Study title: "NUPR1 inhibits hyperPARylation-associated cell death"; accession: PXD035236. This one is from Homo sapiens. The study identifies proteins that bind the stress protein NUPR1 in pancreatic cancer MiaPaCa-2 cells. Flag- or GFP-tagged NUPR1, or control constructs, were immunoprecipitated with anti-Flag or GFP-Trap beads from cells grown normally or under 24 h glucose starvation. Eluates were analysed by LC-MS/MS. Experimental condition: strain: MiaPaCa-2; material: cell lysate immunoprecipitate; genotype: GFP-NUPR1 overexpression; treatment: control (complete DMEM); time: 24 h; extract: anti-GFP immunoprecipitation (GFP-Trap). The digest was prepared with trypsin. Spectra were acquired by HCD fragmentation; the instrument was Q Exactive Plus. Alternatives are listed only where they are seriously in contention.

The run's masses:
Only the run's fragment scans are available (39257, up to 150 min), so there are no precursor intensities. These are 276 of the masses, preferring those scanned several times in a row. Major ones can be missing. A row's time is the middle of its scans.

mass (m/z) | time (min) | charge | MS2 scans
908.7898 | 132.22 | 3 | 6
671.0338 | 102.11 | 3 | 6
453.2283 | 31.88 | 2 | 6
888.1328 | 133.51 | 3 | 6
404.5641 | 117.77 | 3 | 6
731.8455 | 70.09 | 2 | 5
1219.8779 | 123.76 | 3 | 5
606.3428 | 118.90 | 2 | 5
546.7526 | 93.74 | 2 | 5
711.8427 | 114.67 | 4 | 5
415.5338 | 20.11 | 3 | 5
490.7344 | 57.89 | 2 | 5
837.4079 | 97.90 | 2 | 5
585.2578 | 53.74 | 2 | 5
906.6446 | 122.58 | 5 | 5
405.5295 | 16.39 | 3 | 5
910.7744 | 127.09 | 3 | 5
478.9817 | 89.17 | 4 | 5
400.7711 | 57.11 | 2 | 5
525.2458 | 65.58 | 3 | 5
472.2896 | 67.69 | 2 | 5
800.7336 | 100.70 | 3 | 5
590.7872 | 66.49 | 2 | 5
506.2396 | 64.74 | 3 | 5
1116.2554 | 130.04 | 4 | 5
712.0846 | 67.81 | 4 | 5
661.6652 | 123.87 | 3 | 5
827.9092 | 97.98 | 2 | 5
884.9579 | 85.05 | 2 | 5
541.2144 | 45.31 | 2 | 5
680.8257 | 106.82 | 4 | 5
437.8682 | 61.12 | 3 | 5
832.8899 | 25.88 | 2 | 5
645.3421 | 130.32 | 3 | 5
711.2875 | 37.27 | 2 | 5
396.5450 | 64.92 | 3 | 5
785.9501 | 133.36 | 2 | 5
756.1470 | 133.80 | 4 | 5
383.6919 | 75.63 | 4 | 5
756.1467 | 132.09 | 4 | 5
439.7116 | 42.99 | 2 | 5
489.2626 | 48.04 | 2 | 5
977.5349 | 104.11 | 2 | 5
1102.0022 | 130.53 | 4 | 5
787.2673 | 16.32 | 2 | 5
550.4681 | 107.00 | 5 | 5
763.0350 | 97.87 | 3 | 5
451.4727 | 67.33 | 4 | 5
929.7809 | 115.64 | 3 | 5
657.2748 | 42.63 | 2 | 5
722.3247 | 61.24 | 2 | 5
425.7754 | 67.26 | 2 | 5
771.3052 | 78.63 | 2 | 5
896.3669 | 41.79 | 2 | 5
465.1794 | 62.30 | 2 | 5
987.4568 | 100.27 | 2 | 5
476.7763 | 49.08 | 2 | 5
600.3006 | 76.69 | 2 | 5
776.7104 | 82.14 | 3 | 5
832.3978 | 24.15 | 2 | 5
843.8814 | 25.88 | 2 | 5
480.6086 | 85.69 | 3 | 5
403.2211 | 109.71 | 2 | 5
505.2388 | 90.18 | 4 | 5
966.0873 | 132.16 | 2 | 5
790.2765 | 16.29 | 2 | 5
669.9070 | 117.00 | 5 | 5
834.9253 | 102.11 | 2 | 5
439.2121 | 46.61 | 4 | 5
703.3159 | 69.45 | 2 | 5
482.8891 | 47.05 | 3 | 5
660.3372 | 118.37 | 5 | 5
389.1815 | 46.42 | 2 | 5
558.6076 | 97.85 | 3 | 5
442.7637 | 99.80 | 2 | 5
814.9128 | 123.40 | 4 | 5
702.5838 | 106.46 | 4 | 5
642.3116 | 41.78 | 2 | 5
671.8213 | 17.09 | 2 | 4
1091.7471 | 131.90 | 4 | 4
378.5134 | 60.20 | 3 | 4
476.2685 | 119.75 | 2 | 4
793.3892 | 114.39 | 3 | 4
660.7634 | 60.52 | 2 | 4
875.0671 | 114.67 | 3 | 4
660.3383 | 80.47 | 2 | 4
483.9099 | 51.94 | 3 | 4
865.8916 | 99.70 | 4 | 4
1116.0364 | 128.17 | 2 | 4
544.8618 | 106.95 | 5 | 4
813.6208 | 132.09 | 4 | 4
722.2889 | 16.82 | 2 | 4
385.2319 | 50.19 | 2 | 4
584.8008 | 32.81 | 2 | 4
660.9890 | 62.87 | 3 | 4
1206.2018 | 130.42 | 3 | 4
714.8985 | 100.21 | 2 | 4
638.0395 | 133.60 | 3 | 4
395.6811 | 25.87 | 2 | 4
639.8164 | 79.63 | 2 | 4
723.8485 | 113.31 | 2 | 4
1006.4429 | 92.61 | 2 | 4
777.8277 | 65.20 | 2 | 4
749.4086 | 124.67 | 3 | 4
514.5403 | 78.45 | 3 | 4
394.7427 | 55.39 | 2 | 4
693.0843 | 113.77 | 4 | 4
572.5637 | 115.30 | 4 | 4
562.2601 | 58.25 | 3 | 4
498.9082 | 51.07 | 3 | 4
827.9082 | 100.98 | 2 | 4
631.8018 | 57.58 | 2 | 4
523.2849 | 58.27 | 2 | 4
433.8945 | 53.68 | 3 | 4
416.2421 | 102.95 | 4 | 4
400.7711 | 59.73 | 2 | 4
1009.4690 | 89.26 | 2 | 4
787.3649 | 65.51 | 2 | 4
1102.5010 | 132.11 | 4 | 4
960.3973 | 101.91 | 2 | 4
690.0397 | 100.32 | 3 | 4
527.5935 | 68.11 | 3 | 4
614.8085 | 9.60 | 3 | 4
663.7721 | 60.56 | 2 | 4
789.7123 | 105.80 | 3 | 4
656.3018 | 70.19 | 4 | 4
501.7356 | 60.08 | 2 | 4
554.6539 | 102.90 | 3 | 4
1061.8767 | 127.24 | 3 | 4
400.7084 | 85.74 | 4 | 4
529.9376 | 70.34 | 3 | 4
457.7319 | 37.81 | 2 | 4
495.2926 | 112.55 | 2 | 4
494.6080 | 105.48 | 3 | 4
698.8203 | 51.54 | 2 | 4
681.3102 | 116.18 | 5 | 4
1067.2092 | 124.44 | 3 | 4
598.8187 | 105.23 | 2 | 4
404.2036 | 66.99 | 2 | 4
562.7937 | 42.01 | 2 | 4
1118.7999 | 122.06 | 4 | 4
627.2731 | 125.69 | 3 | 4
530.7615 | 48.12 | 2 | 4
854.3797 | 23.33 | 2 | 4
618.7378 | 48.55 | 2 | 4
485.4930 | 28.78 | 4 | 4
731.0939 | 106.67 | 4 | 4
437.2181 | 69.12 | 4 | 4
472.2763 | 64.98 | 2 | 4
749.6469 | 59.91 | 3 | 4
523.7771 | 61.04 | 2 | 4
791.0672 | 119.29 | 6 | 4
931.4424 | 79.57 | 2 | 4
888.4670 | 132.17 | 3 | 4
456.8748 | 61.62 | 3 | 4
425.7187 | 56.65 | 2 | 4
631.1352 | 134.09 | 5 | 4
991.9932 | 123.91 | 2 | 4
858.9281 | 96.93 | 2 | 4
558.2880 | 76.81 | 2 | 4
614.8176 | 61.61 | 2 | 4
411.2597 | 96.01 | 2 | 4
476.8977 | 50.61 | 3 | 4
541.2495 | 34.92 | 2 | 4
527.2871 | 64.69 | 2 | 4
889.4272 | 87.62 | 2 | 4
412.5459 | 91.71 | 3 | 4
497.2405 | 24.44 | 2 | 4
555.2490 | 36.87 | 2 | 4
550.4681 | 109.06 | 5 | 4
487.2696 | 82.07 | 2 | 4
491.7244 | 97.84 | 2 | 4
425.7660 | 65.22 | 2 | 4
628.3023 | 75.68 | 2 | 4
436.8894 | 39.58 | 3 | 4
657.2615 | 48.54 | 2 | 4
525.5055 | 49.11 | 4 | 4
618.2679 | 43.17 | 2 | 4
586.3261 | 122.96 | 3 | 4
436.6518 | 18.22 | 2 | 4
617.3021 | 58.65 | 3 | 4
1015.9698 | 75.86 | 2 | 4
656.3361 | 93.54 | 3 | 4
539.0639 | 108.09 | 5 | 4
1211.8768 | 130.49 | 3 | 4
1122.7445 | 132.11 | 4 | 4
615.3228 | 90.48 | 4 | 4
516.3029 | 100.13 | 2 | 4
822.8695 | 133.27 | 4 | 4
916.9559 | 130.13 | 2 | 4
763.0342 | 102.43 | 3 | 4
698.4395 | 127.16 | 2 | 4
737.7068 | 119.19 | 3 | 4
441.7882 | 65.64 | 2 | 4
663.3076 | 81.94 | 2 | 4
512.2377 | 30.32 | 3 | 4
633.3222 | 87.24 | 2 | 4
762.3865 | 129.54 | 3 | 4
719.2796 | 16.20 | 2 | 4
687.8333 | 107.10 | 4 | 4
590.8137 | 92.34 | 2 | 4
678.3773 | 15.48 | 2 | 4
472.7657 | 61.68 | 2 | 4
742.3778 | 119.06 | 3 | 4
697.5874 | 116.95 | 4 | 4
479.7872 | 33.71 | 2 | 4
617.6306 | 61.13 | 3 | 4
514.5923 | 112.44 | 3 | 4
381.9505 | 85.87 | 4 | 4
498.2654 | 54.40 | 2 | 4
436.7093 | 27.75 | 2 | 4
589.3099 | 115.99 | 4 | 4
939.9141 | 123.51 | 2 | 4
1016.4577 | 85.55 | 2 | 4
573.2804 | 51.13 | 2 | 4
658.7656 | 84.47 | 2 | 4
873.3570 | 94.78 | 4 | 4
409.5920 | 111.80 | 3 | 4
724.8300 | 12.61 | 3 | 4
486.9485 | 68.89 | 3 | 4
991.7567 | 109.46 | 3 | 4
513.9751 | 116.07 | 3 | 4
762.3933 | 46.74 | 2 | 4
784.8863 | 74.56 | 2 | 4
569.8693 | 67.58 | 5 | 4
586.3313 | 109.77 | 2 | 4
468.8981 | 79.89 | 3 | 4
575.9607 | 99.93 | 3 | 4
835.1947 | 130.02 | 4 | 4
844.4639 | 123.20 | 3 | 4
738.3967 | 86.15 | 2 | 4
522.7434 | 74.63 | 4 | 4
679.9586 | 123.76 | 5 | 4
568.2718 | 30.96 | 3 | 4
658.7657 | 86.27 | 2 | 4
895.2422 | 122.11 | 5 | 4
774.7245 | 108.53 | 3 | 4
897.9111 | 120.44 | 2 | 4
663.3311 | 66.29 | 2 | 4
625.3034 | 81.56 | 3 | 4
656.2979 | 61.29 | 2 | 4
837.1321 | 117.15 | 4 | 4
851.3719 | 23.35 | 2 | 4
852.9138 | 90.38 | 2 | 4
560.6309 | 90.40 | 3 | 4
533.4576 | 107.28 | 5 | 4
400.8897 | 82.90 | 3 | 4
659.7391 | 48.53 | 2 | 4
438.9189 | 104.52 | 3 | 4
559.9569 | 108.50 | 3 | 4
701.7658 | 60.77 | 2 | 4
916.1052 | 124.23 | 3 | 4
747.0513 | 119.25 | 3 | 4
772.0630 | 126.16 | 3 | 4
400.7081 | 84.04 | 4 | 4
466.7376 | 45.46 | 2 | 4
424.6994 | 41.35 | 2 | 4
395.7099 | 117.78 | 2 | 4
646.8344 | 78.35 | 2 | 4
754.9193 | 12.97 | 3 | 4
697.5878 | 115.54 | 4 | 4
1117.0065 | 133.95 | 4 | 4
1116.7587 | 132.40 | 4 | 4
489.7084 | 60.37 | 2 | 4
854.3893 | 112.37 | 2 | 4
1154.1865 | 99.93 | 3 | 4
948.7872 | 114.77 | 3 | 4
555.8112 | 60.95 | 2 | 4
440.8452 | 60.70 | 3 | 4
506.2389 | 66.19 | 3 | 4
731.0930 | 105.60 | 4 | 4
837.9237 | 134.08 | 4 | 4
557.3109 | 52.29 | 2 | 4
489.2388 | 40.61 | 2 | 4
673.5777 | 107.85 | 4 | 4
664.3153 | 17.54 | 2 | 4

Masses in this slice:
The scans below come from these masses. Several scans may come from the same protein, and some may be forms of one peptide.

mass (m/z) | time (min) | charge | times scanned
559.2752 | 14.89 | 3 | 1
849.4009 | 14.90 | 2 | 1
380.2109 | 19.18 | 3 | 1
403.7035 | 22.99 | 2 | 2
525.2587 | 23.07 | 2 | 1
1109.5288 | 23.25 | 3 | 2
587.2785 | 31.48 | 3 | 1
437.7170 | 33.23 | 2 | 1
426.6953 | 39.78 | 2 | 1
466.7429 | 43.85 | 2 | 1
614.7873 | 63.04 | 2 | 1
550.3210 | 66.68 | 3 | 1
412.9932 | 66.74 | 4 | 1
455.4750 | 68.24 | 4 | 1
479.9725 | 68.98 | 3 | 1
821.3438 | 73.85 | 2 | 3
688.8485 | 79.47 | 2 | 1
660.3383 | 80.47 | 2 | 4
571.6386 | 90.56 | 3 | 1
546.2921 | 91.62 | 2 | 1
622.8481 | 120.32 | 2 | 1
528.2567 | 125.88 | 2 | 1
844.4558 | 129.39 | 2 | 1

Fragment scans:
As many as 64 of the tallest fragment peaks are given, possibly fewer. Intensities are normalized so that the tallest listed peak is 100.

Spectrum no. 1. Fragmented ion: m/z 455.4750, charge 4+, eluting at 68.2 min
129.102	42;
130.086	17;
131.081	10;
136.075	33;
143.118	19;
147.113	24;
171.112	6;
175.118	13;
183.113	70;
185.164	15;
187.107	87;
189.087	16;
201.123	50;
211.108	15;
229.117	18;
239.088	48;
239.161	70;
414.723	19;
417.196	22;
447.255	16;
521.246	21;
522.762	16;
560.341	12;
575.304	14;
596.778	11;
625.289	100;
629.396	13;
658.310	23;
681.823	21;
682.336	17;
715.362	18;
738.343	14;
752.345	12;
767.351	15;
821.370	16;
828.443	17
Suggested sequence: EVEVIGGADKYHSVC[Carbamidomethyl]R (99%)
Fragment annotation: 175.118 (y1), 521.246 (y4), 658.310 (y5), 821.370 (y6), 596.778 (y10^2), 625.289 (y11^2), 417.196 (y11^3), 229.117 (b2), 211.108 (b2-18), 201.123 (a2), 136.075 (imm Y)

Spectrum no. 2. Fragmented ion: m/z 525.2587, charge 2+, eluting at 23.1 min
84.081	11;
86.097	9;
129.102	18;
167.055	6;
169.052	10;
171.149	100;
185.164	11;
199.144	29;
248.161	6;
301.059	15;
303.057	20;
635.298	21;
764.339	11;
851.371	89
Suggested sequence: VVSETND[Carbamidomethyl]TK (70%)
Fragment annotation: 248.161 (y2), 635.298 (y5), 764.339 (y6), 851.371 (y7), 199.144 (b2), 129.102 (y1-18), 171.149 (a2), 84.081 (imm K-17)

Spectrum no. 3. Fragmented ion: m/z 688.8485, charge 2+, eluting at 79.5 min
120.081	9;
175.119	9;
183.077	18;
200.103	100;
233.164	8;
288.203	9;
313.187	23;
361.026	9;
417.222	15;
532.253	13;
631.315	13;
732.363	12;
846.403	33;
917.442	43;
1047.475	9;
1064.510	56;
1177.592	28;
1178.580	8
Suggested sequence: AQIFANTVD[Carbamidomethyl]NAR (40%)
Fragment annotation: 175.119 (y1), 631.315 (y5), 732.363 (y6), 846.403 (y7), 917.442 (y8), 1064.510 (y9), 1177.592 (y10), 200.103 (b2), 313.187 (b3), 1047.475 (y9-17), 183.077 (b2-17), 120.081 (imm F)

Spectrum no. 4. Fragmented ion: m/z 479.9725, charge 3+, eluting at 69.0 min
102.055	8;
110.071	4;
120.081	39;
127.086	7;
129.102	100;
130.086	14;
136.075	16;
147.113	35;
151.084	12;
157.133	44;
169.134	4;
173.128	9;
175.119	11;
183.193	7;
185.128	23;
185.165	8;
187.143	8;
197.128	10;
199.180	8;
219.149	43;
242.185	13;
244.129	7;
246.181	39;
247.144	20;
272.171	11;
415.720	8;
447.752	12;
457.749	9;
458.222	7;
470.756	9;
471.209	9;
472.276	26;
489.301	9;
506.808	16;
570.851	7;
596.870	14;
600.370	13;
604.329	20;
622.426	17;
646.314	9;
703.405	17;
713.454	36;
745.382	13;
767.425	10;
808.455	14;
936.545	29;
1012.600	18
Suggested sequence: AIIKPVIVDKDVK (99%)
Fragment annotation: 147.113 (y1), 246.181 (y2), 489.301 (y4), 604.329 (y5), 703.405 (y6), 1012.600 (y9), 506.808 (y9^2), 570.851 (y10^2), 185.128 (b2), 622.426 (b6), 596.870 (b11^2), 129.102 (y1-18), 130.086 (y1-17), 472.276 (y4-17), 157.133 (a2), 458.222 (VDKD internal)

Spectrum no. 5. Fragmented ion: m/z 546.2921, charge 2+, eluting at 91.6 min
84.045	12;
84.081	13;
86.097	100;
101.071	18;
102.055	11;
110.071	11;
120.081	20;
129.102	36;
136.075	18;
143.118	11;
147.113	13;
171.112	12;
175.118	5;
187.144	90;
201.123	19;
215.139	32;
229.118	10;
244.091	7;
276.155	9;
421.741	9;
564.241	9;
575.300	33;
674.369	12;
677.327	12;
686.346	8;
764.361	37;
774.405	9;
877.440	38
Suggested sequence: TLLSLC[Carbamidomethyl]GAEK (99%)
Fragment annotation: 147.113 (y1), 276.155 (y2), 564.241 (y5), 677.327 (y6), 764.361 (y7), 877.440 (y8), 215.139 (b2), 129.102 (y1-18), 187.144 (a2), 201.123 (LS internal), 84.045 (imm E-18), 84.081 (imm K-17), 86.097 (imm L/I), 102.055 (imm E)

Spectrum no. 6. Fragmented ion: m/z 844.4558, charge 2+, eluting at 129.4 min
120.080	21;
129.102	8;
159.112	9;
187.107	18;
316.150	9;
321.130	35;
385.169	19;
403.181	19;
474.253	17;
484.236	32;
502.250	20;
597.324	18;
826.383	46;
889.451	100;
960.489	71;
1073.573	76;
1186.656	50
Suggested sequence: SVTDVIIAPLC[Carbamidomethyl]TSVGR (90%)
Fragment annotation: 889.451 (y8), 960.489 (y9), 1073.573 (y10), 1186.656 (y11), 187.107 (b2), 403.181 (b4), 502.250 (b5), 385.169 (b4-18), 484.236 (b5-18), 597.324 (b6-18), 159.112 (a2), 474.253 (a5), 316.150 (VTD internal)

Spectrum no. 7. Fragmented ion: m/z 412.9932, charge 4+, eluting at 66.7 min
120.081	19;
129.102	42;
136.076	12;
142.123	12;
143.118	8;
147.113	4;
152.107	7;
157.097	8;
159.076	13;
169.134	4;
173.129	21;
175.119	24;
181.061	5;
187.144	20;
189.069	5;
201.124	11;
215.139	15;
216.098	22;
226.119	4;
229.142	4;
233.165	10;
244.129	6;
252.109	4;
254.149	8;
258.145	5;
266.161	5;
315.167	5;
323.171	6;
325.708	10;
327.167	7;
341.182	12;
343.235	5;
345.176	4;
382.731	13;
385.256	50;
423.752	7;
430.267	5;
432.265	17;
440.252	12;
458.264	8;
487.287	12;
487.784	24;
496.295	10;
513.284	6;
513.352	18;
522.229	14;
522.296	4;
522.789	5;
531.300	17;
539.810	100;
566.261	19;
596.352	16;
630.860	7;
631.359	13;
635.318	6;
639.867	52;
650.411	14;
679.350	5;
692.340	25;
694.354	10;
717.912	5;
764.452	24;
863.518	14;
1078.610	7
Suggested sequence: LTGVSISQVNHKPLR (99%)
Fragment annotation: 175.119 (y1), 385.256 (y3), 513.352 (y4), 650.411 (y5), 325.708 (y5^2), 764.452 (y6), 382.731 (y6^2), 863.518 (y7), 432.265 (y7^2), 496.295 (y8^2), 1078.610 (y9), 539.810 (y9^2), 596.352 (y10^2), 639.867 (y11^2), 717.912 (y13^2), 215.139 (b2), 458.264 (b5), 423.752 (y7-17^2), 487.784 (y8-17^2), 531.300 (y9-17^2), 630.860 (y11-18^2), 631.359 (y11-17^2), 254.149 (b3-18), 440.252 (b5-18), 187.144 (a2), 430.267 (a5), 129.102 (GV-28 internal), 157.097 (GV internal), 159.076 (TG internal), 173.129 (SI-28 internal), 201.124 (SI internal), 216.098 (SQ internal), 226.119 (GVS-18 internal), 244.129 (GVS internal), 252.109 (NH internal), 258.145 (TGV internal), 266.161 (HK internal), 315.167 (SQV internal), 345.176 (TGVS internal)

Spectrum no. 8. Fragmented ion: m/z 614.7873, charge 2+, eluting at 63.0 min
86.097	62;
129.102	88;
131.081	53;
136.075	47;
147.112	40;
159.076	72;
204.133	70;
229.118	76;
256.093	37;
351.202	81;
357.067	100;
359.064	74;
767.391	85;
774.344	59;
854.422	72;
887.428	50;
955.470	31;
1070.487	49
Suggested sequence: ASDTSSETVFGK (99%)
Fragment annotation: 147.112 (y1), 204.133 (y2), 351.202 (y3), 767.391 (y7), 854.422 (y8), 955.470 (y9), 1070.487 (y10), 159.076 (b2), 129.102 (y1-18), 256.093 (b3-18), 131.081 (a2)

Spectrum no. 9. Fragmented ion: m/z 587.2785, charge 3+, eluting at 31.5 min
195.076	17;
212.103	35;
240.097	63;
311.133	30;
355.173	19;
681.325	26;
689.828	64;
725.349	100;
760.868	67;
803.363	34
Suggested sequence: YFANC[Carbamidomethyl]HVEEVPPAAR (60%)
Fragment annotation: 689.828 (y12^2), 725.349 (y13^2), 311.133 (b2), 681.325 (y12-17^2)

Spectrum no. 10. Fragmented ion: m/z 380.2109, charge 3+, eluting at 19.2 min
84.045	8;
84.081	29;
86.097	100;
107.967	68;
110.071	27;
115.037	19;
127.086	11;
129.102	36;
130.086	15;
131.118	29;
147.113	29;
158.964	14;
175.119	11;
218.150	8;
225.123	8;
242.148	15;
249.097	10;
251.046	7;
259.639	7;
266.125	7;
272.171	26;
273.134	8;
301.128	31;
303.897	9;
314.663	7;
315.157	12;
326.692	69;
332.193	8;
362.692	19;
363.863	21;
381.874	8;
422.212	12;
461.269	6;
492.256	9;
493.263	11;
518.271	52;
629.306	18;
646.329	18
Suggested sequence: no reliable match

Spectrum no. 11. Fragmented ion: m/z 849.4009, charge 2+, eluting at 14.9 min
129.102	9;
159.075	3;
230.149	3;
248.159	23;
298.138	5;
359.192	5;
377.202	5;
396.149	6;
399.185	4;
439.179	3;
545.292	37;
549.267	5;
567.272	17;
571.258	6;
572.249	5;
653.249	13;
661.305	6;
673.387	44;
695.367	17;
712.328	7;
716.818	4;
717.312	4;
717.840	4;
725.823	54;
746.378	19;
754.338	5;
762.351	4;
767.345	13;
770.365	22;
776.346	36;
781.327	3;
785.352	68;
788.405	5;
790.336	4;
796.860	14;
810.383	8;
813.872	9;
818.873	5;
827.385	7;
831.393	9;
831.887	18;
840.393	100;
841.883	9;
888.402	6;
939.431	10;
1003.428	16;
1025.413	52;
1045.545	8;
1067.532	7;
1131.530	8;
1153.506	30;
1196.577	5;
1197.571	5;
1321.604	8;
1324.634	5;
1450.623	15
Suggested sequence: ASSQQEKEDKPAETK with a sodium ion in place of a proton (+21.982 Da) (unlocalised) (90%)
Fragment annotation: 248.159 (y2), 377.202 (y3), 545.292 (y5), 673.387 (y6), 939.431 (y8), 1067.532 (y9), 1196.577 (y10), 1324.634 (y11), 770.365 (y13^2), 813.872 (y14^2), 159.075 (b2), 888.402 (b8), 1025.413 (b9), 1153.506 (b10), 1321.604 (b12), 661.305 (b12^2), 1450.623 (b13), 725.823 (b13^2), 776.346 (b14^2), 129.102 (y1-18), 230.149 (y2-18), 359.192 (y3-18), 717.840 (y12-18^2), 716.818 (b13-18^2), 717.312 (b13-17^2), 767.345 (b14-18^2), 840.393 (precursor-18^2), 298.138 (PAE internal), 399.185 (PAET internal), 1197.571 (y10 M+1)

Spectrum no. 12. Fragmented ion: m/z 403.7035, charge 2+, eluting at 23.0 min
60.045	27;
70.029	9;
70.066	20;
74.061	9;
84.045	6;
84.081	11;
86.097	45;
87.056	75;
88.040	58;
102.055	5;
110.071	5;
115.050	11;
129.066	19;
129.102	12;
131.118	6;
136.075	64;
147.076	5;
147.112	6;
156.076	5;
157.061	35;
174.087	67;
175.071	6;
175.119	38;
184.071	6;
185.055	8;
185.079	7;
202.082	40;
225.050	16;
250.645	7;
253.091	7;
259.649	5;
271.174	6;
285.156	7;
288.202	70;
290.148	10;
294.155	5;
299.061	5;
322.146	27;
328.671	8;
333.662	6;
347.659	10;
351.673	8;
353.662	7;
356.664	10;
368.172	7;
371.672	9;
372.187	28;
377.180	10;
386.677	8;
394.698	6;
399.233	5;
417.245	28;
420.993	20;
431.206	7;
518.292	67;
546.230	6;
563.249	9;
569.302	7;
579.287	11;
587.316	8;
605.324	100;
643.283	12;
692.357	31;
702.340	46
Suggested sequence: NSSTEIR (99%)
Fragment annotation: 175.119 (y1), 288.202 (y2), 417.245 (y3), 518.292 (y4), 259.649 (y4^2), 605.324 (y5), 692.357 (y6), 202.082 (b2), 271.174 (y2-17), 399.233 (y3-18), 250.645 (y4-18^2), 587.316 (y5-18), 184.071 (b2-18), 185.055 (b2-17), 87.056 (a1), 174.087 (a2), 394.698 (precursor-18^2), 147.076 (SS-28 internal), 157.061 (SS-18 internal), 175.071 (SS internal), 60.045 (imm S), 74.061 (imm T), 84.045 (imm E-18), 86.097 (imm L/I), 102.055 (imm E)

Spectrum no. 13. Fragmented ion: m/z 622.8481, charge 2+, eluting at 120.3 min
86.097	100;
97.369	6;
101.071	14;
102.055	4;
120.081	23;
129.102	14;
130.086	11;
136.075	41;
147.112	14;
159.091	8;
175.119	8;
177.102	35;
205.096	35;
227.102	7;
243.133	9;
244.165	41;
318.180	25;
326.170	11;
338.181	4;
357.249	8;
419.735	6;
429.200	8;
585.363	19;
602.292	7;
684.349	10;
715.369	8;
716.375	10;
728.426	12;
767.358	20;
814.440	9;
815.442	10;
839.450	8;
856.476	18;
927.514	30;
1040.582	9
Suggested sequence: GFLAQEELLPK (99%)
Fragment annotation: 147.112 (y1), 244.165 (y2), 357.249 (y3), 856.476 (y7), 927.514 (y8), 205.096 (b2), 318.180 (b3), 129.102 (y1-18), 130.086 (y1-17), 839.450 (y7-17), 419.735 (y7-18^2), 177.102 (a2), 243.133 (EL internal), 86.097 (imm L/I), 101.071 (imm Q), 102.055 (imm E), 120.081 (imm F)

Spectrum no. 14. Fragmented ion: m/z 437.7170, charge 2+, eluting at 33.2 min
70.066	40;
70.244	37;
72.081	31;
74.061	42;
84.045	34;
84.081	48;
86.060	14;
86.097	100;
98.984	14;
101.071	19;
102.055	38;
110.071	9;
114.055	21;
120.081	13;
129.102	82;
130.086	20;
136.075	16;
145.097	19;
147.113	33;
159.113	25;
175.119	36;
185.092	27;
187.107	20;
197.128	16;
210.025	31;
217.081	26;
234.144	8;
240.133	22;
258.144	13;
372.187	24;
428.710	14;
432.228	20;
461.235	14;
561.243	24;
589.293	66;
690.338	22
Suggested sequence: [Acetyl]-AATGANAEK (99%)
Fragment annotation: 147.113 (y1), 461.235 (y4), 589.293 (y6), 690.338 (y7), 114.055 (b1), 185.092 (b2), 129.102 (y1-18), 130.086 (y1-17), 372.187 (y8-18^2), 86.060 (a1), 258.144 (a3), 428.710 (precursor-18^2), 74.061 (imm T), 84.045 (imm E-18), 84.081 (imm K-17), 102.055 (imm E)

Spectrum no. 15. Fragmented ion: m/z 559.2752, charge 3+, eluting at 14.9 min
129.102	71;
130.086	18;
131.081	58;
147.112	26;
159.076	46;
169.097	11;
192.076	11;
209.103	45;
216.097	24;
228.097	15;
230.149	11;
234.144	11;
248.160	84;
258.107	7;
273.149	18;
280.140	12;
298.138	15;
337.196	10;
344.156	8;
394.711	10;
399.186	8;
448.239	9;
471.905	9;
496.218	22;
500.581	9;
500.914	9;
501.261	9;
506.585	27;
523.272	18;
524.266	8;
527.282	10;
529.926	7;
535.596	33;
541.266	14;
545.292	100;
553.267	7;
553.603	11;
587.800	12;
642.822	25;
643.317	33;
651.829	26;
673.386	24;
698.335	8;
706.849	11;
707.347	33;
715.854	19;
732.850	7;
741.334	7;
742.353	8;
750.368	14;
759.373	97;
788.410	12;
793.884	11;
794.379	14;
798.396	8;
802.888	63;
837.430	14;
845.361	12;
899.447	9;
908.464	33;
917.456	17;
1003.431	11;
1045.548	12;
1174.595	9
Against scan 11, the neutral mass is about 21.98 Da lighter. The peaks in common include that scan's b2, y2, y5 and y6. Shifted by that mass, divided by the ion's charge: scan 11's b9 to 1003.431, y8 to 917.456, y9 to 1045.548, y10 to 1174.595, y14^2 to 802.888.
Suggested sequence: ASSQQEKEDKPAETK (99%)
Fragment annotation: 147.112 (y1), 248.160 (y2), 448.239 (y4), 545.292 (y5), 273.149 (y5^2), 673.386 (y6), 337.196 (y6^2), 788.410 (y7), 394.711 (y7^2), 917.456 (y8), 1045.548 (y9), 1174.595 (y10), 587.800 (y10^2), 651.829 (y11^2), 715.854 (y12^2), 506.585 (y13^3), 802.888 (y14^2), 535.596 (y14^3), 159.076 (b2), 1003.431 (b9), 129.102 (y1-18), 130.086 (y1-17), 230.149 (y2-18), 527.282 (y5-18), 899.447 (y8-18), 642.822 (y11-18^2), 643.317 (y11-17^2), 706.849 (y12-18^2), 707.347 (y12-17^2), 750.368 (y13-18^2), 793.884 (y14-18^2), 794.379 (y14-17^2), 228.097 (b3-18), 131.081 (a2), 553.267 (precursor-18^3), 553.603 (precursor-17^3), 169.097 (PA internal), 216.097 (SQ internal), 258.107 (QE internal), 298.138 (PAE internal), 344.156 (SQQ internal), 399.186 (PAET internal)

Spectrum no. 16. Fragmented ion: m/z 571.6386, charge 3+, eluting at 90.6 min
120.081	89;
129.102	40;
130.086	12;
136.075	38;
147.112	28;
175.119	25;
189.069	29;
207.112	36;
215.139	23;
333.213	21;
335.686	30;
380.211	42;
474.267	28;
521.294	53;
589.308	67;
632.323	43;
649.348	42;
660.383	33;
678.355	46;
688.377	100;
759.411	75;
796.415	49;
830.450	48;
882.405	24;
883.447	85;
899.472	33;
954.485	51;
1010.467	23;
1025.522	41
Suggested sequence: SRPFTVAASFQSTSVK (99%)
Fragment annotation: 147.112 (y1), 333.213 (y3), 521.294 (y5), 649.348 (y6), 796.415 (y7), 883.447 (y8), 954.485 (y9), 1025.522 (y10), 589.308 (b5), 688.377 (b6), 759.411 (b7), 380.211 (b7^2), 830.450 (b8), 129.102 (y1-18), 130.086 (y1-17), 632.323 (y6-17), 335.686 (b6-18^2), 899.472 (b9-18), 660.383 (a6), 120.081 (imm F)

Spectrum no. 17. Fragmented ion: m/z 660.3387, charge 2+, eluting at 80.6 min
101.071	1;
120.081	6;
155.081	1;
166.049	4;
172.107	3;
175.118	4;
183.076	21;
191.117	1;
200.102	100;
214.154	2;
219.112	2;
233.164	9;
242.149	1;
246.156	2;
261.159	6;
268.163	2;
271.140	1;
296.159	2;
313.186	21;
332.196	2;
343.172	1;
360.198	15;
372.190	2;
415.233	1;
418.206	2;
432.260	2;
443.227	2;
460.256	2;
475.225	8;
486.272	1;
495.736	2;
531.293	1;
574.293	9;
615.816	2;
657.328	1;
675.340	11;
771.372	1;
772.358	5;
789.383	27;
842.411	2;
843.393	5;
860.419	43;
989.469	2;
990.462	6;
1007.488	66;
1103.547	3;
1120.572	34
Suggested sequence: AQIFANTVDNAR (99%)
Fragment annotation: 175.118 (y1), 246.156 (y2), 360.198 (y3), 475.225 (y4), 574.293 (y5), 675.340 (y6), 789.383 (y7), 860.419 (y8), 1007.488 (y9), 1120.572 (y10), 200.102 (b2), 313.186 (b3), 460.256 (b4), 531.293 (b5), 343.172 (y3-17), 657.328 (y6-18), 771.372 (y7-18), 772.358 (y7-17), 842.411 (y8-18), 843.393 (y8-17), 989.469 (y9-18), 990.462 (y9-17), 495.736 (y9-17^2), 1103.547 (y10-17), 615.816 (y11-18^2), 183.076 (b2-17), 296.159 (b3-17), 443.227 (b4-17), 172.107 (a2), 432.260 (a4), 191.117 (FA-28 internal), 214.154 (QI-28 internal), 219.112 (FA internal), 233.164 (IF-28 internal), 242.149 (QI internal), 261.159 (IF internal), 332.196 (IFA internal), 101.071 (imm Q), 120.081 (imm F)

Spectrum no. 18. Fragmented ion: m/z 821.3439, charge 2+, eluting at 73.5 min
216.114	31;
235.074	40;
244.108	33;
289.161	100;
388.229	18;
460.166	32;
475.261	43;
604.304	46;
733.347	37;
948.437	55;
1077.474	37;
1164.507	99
Suggested sequence: GWSM[Oxidation]SEQSEESVGGR (99%)
Fragment annotation: 289.161 (y3), 388.229 (y4), 475.261 (y5), 604.304 (y6), 733.347 (y7), 948.437 (y9), 1077.474 (y10), 1164.507 (y11), 244.108 (b2), 460.166 (b4-18), 216.114 (a2), 235.074 (SM[Oxidation] internal)

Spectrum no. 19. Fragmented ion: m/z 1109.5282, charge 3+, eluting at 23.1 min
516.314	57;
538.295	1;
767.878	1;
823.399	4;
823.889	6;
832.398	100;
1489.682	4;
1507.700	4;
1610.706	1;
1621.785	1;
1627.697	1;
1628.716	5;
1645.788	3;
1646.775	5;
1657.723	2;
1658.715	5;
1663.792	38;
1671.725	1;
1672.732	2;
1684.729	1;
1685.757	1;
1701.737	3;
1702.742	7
Suggested sequence: not identified

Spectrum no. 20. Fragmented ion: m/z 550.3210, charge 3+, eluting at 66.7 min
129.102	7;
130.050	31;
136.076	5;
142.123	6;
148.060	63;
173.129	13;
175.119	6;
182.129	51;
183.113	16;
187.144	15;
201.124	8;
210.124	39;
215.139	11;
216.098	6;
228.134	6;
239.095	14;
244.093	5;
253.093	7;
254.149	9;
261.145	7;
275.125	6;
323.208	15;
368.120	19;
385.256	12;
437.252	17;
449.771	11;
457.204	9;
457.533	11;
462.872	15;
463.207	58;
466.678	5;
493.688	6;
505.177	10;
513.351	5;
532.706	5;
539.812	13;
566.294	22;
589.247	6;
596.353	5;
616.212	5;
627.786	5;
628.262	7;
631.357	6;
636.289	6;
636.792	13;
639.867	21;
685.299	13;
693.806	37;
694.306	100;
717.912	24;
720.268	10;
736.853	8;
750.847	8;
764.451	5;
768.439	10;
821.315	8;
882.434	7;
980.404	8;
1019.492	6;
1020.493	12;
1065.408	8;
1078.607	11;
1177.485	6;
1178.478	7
Same neutral mass as scan 7, in a different charge state and at about the same time. The peaks in common include that scan's y3, y4, y6, y9, y9^2, y10^2, y11^2 and y13^2.
Suggested sequence: LTGVSISQVNHKPLR (99%)
Fragment annotation: 175.119 (y1), 385.256 (y3), 513.351 (y4), 764.451 (y6), 1078.607 (y9), 539.812 (y9^2), 596.353 (y10^2), 639.867 (y11^2), 717.912 (y13^2), 768.439 (y14^2), 215.139 (b2), 631.357 (y11-17^2), 254.149 (b3-18), 187.144 (a2)

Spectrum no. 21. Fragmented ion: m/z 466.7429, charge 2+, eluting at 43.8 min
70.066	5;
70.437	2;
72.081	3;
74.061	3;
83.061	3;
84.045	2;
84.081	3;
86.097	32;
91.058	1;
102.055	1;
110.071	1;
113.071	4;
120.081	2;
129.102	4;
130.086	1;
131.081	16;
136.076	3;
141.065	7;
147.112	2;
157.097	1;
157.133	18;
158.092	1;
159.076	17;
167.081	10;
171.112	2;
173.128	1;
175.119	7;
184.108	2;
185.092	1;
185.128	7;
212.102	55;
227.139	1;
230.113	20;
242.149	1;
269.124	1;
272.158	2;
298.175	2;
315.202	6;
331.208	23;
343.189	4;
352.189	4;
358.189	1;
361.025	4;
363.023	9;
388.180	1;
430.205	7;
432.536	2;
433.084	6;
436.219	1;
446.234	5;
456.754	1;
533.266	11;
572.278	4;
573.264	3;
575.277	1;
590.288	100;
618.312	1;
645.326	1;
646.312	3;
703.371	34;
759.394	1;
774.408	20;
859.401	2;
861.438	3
Suggested sequence: ASALGSDGVR (99%)
Fragment annotation: 175.119 (y1), 331.208 (y3), 446.234 (y4), 533.266 (y5), 590.288 (y6), 703.371 (y7), 352.189 (y7^2), 774.408 (y8), 861.438 (y9), 159.076 (b2), 230.113 (b3), 158.092 (y1-17), 572.278 (y6-18), 573.264 (y6-17), 141.065 (b2-18), 212.102 (b3-18), 131.081 (a2), 129.102 (GV-28 internal), 157.097 (GV internal), 157.133 (AL-28 internal), 171.112 (LG internal), 185.128 (AL internal), 242.149 (ALG internal), 272.158 (SAL internal), 72.081 (imm V), 86.097 (imm L/I)

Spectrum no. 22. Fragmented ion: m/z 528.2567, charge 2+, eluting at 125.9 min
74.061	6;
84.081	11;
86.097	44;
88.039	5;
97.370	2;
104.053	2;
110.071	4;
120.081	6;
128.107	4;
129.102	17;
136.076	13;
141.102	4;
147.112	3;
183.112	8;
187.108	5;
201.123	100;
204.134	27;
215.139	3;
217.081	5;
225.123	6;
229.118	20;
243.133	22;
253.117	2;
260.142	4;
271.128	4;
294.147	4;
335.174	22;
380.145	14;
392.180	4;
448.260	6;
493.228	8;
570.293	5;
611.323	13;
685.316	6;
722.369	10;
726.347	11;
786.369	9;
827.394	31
Suggested sequence: DLEQM[Oxidation]LYK (90%)
Fragment annotation: 147.112 (y1), 570.293 (y4), 827.394 (y6), 229.118 (b2), 129.102 (y1-18), 88.039 (a1), 201.123 (a2), 215.139 (LE-28 internal), 225.123 (LE-18 internal), 243.133 (LE internal), 84.081 (imm K-17), 86.097 (imm L/I), 104.053 (imm M), 136.076 (imm Y)

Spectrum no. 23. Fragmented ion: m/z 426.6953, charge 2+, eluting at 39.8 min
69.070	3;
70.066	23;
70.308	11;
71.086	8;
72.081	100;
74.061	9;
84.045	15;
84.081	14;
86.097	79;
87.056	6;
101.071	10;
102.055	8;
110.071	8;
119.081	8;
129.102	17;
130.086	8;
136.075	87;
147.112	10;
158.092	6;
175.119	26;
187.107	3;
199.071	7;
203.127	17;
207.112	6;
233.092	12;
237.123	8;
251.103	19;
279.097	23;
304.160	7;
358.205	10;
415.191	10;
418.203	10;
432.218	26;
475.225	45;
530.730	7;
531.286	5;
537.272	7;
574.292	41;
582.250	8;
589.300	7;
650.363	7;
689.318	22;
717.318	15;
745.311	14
Suggested sequence: YDVGGGER (99%)
Fragment annotation: 175.119 (y1), 304.160 (y2), 418.203 (y4), 475.225 (y5), 574.292 (y6), 689.318 (y7), 279.097 (b2), 158.092 (y1-17), 251.103 (a2), 72.081 (imm V), 84.045 (imm E-18), 102.055 (imm E), 136.075 (imm Y)

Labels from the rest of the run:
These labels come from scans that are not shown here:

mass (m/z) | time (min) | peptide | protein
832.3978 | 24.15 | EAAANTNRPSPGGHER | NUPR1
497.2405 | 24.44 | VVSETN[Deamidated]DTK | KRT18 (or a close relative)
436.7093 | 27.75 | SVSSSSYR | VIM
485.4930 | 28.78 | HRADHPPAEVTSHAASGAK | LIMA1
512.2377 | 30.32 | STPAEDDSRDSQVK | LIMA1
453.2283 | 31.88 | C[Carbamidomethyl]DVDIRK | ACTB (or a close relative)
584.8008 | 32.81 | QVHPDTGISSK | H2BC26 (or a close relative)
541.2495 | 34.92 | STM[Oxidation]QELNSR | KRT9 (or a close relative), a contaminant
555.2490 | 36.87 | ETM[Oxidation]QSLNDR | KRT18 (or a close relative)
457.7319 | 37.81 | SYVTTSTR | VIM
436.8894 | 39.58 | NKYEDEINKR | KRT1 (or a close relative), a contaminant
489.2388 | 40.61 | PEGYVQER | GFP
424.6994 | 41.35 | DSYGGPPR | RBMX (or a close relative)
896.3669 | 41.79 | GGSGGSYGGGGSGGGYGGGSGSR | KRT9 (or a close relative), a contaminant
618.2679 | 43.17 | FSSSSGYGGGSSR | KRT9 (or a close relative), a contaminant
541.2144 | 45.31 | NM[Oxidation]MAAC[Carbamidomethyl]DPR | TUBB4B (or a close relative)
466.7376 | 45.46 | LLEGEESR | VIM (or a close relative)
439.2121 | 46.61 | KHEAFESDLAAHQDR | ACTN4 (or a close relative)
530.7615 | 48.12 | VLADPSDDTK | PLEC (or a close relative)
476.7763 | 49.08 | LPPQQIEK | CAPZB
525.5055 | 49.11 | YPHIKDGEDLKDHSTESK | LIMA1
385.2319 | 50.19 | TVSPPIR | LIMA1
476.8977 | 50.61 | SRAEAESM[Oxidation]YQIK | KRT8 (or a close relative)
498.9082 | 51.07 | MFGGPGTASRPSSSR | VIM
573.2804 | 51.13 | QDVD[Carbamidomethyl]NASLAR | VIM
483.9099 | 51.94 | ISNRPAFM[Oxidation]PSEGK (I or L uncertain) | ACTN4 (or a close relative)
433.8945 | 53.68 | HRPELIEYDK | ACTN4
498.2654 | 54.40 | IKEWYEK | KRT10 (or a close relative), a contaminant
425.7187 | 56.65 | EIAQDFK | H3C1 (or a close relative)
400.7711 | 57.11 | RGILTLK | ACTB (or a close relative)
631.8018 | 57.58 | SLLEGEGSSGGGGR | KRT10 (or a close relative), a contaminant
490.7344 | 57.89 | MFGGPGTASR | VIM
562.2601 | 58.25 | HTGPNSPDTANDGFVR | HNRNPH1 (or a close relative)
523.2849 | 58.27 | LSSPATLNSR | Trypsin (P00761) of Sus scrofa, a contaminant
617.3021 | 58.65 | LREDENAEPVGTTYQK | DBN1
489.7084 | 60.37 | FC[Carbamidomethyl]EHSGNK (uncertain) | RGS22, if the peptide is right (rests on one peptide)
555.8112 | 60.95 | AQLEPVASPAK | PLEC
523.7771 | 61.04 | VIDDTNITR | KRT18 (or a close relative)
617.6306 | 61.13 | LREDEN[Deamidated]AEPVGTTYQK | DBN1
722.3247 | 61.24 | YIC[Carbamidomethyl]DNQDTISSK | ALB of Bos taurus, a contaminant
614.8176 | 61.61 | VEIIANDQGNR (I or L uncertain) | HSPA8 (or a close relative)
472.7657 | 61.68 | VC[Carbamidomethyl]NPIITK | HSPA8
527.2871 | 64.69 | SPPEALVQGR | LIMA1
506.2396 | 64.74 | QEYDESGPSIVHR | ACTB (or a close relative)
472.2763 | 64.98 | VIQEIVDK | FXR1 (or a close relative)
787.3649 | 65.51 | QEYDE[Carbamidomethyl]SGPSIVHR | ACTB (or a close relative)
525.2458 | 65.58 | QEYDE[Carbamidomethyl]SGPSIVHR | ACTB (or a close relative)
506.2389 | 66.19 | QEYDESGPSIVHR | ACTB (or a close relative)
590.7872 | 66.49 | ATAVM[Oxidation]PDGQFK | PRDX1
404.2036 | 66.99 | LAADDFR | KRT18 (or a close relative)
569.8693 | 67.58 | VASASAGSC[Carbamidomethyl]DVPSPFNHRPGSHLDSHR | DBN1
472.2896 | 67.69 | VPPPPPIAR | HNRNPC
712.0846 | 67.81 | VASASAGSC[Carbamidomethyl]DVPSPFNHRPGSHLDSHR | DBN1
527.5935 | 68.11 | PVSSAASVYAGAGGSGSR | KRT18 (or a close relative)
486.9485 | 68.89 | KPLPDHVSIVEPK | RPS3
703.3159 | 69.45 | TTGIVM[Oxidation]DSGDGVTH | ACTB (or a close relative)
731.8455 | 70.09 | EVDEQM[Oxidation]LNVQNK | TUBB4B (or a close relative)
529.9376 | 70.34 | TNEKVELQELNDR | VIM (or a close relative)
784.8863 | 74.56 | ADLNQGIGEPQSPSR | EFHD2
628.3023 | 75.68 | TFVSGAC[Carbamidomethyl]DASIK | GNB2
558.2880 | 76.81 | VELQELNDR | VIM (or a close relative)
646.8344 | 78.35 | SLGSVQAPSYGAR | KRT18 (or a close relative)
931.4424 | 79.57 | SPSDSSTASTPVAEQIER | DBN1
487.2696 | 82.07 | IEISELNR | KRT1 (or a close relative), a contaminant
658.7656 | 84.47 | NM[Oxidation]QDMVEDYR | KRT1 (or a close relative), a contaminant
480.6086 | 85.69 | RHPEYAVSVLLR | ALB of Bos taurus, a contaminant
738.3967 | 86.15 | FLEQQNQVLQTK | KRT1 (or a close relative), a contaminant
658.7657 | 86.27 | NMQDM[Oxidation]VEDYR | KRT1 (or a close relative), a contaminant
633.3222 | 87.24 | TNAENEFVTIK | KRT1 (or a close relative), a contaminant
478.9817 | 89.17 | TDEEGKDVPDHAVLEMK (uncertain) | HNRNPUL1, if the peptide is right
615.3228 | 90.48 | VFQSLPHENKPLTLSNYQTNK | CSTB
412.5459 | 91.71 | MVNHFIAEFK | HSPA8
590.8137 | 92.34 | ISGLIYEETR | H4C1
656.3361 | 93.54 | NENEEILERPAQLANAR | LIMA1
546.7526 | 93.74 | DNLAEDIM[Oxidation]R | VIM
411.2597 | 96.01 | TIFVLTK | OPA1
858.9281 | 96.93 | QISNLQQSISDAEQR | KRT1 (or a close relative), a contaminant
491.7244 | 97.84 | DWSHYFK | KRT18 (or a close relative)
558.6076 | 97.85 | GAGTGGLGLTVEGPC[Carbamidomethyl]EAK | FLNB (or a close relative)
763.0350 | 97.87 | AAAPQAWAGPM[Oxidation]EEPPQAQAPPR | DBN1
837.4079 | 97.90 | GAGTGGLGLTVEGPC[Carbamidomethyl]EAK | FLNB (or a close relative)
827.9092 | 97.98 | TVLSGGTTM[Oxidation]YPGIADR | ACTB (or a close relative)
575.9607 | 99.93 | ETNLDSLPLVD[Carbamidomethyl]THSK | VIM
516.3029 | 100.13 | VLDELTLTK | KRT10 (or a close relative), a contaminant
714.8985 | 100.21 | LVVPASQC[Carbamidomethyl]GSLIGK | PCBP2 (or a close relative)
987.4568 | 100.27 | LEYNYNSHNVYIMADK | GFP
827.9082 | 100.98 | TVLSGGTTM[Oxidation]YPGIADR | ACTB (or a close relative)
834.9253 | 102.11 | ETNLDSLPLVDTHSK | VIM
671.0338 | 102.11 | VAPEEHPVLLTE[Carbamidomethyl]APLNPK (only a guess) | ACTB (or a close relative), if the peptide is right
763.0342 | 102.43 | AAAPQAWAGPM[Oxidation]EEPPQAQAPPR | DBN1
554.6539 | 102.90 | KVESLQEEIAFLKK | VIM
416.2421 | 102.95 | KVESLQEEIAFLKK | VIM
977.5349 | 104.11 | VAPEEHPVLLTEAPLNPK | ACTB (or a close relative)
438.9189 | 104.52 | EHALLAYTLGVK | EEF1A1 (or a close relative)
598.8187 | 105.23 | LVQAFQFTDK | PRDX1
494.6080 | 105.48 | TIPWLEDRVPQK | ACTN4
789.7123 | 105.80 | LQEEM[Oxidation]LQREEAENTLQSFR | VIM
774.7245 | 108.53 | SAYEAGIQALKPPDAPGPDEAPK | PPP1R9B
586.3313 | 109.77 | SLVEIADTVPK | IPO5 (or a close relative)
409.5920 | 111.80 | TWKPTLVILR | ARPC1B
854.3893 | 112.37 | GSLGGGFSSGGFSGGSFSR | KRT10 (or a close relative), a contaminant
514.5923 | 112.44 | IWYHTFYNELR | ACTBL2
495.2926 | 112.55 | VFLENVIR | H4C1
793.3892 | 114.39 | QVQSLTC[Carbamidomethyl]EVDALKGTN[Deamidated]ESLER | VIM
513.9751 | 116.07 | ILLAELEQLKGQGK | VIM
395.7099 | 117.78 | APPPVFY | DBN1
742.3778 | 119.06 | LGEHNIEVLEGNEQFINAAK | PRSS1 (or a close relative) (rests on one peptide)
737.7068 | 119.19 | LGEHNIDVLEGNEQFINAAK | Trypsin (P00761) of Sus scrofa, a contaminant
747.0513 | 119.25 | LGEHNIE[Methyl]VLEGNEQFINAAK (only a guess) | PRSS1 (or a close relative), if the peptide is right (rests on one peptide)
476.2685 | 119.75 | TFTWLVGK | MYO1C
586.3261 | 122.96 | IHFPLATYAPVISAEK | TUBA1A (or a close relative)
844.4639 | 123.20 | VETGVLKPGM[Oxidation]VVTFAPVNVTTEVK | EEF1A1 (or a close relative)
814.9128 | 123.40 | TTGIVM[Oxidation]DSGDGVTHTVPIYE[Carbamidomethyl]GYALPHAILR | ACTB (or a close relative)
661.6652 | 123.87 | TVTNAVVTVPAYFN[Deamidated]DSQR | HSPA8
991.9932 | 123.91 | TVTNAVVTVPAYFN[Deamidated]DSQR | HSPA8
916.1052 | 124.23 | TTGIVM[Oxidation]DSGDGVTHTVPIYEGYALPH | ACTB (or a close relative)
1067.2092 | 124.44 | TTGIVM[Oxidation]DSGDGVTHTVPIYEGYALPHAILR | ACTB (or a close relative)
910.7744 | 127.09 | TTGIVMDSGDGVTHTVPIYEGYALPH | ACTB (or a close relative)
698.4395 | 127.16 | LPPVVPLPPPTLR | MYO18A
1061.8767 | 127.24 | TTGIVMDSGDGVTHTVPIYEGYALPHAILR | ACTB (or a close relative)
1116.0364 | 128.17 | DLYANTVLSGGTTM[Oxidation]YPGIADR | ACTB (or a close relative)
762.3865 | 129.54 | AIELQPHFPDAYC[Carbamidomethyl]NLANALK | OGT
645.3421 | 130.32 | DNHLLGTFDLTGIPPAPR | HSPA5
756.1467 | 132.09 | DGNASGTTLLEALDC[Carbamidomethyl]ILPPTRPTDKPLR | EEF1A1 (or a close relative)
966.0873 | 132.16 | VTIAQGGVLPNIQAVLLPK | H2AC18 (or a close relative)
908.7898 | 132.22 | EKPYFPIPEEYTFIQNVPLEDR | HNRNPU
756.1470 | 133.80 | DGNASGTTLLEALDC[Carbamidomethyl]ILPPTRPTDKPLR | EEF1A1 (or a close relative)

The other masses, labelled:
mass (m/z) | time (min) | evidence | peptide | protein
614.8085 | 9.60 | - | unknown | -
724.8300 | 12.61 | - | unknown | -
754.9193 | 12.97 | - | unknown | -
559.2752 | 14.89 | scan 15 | ASSQQEKEDKPAETK | LIMA1
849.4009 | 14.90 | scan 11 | ASSQQEKEDKPAETK with a sodium ion in place of a proton (+21.982 Da); the site is not settled | LIMA1
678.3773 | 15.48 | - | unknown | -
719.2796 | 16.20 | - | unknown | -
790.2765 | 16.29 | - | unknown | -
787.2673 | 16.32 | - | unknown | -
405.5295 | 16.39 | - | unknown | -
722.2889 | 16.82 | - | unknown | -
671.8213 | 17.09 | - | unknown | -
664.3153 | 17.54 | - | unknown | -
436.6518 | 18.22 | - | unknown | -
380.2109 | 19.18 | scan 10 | unknown | -
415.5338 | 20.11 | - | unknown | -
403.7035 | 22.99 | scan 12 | NSSTEIR | LIMA1
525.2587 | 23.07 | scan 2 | VVSETND[Carbamidomethyl]TK (uncertain) | KRT18 (or a close relative), if the peptide is right
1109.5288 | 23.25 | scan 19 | unknown | -
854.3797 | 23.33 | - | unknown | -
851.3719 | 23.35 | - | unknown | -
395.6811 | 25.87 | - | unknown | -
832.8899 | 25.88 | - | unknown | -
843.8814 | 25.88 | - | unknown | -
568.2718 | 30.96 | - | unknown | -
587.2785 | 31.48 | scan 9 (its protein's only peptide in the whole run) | YFANC[Carbamidomethyl]HVEEVPPAAR (uncertain) | DHRS13, if the peptide is right (rests on one peptide)
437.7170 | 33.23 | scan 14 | [Acetyl]-AATGANAEK | UPP1
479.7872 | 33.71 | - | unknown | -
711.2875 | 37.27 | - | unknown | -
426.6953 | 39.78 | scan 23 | YDVGGGER | PTPN11
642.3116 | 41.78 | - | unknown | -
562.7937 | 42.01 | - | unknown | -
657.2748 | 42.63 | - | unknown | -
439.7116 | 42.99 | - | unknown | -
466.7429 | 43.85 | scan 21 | ASALGSDGVR | a variant or close relative of MYO1C
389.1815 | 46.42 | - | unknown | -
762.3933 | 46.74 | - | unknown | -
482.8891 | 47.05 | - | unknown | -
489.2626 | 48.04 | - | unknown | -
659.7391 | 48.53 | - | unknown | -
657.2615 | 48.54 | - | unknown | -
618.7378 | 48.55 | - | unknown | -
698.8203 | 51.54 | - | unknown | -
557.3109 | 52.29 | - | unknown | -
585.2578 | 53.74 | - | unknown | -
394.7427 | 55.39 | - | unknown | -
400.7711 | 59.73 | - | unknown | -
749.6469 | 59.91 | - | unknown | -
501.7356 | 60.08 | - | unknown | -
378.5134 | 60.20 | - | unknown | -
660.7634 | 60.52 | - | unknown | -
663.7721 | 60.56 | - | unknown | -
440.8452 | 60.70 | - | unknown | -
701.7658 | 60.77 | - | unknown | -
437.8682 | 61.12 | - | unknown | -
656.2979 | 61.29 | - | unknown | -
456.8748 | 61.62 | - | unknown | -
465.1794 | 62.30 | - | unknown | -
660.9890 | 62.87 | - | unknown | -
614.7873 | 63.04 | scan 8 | ASDTSSETVFGK | LUZP1
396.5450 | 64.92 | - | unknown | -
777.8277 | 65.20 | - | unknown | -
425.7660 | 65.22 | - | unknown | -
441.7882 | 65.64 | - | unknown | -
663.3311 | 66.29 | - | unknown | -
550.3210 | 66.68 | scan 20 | LTGVSISQVNHKPLR | FLOT1
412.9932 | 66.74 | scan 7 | LTGVSISQVNHKPLR | FLOT1
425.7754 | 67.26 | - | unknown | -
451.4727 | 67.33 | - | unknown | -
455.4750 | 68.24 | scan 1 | EVEVIGGADKYHSVC[Carbamidomethyl]R | TK1
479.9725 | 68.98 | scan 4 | AIIKPVIVDKDVK | LUZP1
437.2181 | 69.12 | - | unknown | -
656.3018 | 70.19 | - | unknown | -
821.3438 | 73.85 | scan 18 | GWSM[Oxidation]SEQSEESVGGR | LIMA1
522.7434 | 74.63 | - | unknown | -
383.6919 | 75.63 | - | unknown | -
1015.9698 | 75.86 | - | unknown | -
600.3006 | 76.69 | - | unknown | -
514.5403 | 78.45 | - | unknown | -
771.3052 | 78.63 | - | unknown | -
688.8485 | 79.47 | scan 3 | AQIFANTVD[Carbamidomethyl]NAR (only a guess) | KRT18 (or a close relative), if the peptide is right
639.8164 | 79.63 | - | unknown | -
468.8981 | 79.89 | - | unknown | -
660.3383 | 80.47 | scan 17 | AQIFANTVDNAR | KRT18 (or a close relative)
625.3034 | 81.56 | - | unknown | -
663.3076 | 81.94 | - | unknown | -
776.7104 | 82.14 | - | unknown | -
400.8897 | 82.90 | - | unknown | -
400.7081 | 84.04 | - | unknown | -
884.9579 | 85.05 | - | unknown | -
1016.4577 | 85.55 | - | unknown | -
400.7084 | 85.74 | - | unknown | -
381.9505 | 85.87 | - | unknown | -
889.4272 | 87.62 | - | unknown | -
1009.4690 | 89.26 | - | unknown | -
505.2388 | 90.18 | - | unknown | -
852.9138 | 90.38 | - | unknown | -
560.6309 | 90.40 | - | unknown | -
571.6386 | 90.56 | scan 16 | SRPFTVAASFQSTSVK | LIMA1
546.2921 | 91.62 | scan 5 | TLLSLC[Carbamidomethyl]GAEK | USP24
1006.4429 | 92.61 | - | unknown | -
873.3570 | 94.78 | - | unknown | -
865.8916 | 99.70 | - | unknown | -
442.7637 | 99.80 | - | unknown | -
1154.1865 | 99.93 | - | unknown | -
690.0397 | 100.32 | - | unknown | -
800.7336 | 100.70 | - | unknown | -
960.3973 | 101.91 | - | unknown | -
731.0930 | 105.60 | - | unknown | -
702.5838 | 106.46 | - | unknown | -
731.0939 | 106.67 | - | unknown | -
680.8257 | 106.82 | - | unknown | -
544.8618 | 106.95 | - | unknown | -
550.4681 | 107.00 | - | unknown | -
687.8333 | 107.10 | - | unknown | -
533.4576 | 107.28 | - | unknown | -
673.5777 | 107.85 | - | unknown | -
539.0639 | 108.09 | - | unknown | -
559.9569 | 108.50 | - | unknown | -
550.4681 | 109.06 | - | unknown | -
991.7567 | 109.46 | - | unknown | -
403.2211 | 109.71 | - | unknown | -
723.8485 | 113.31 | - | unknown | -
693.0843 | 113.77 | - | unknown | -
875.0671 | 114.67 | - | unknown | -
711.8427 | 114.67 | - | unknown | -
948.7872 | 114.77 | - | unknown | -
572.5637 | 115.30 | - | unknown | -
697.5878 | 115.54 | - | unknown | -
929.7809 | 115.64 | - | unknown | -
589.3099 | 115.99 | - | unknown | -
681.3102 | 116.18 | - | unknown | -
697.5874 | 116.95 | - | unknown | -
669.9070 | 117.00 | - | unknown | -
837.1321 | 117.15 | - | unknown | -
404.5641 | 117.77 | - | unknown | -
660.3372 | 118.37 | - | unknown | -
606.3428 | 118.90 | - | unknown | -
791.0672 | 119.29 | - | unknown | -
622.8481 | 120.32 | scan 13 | GFLAQEELLPK | NF2
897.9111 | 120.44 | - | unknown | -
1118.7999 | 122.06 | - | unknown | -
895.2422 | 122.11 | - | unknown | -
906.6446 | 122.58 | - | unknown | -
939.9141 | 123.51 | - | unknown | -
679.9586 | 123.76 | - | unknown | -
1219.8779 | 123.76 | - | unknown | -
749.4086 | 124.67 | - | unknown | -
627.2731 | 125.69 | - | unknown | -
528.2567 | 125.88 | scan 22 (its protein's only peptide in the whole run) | DLEQM[Oxidation]LYK | CCDC77 (rests on one peptide)
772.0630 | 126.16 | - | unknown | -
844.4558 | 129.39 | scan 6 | SVTDVIIAPLC[Carbamidomethyl]TSVGR | CAV2
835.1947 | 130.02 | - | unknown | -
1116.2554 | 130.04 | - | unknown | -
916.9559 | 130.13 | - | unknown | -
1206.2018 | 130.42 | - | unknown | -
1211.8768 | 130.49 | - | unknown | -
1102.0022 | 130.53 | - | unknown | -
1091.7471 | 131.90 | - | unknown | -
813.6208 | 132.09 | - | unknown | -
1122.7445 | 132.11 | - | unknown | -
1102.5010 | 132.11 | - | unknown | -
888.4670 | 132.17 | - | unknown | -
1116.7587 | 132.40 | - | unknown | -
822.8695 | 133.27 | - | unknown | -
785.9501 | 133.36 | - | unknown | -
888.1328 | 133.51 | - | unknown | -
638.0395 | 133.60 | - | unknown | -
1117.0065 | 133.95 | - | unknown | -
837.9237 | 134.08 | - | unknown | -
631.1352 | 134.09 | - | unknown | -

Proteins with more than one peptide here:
- Scans 4 and 8: 2 peptides of Leucine zipper protein 1 (LUZP1, Q86V48). These scans cover residues 530-541 and 754-766 of its 1076 residues.
- Scans 11, 12, 15, 16 and 18: 4 peptides of LIM domain and actin-binding protein 1 (LIMA1, Q9UHB6). These scans cover residues 92-98, 512-526, 588-603 and 615-629 of its 759 residues.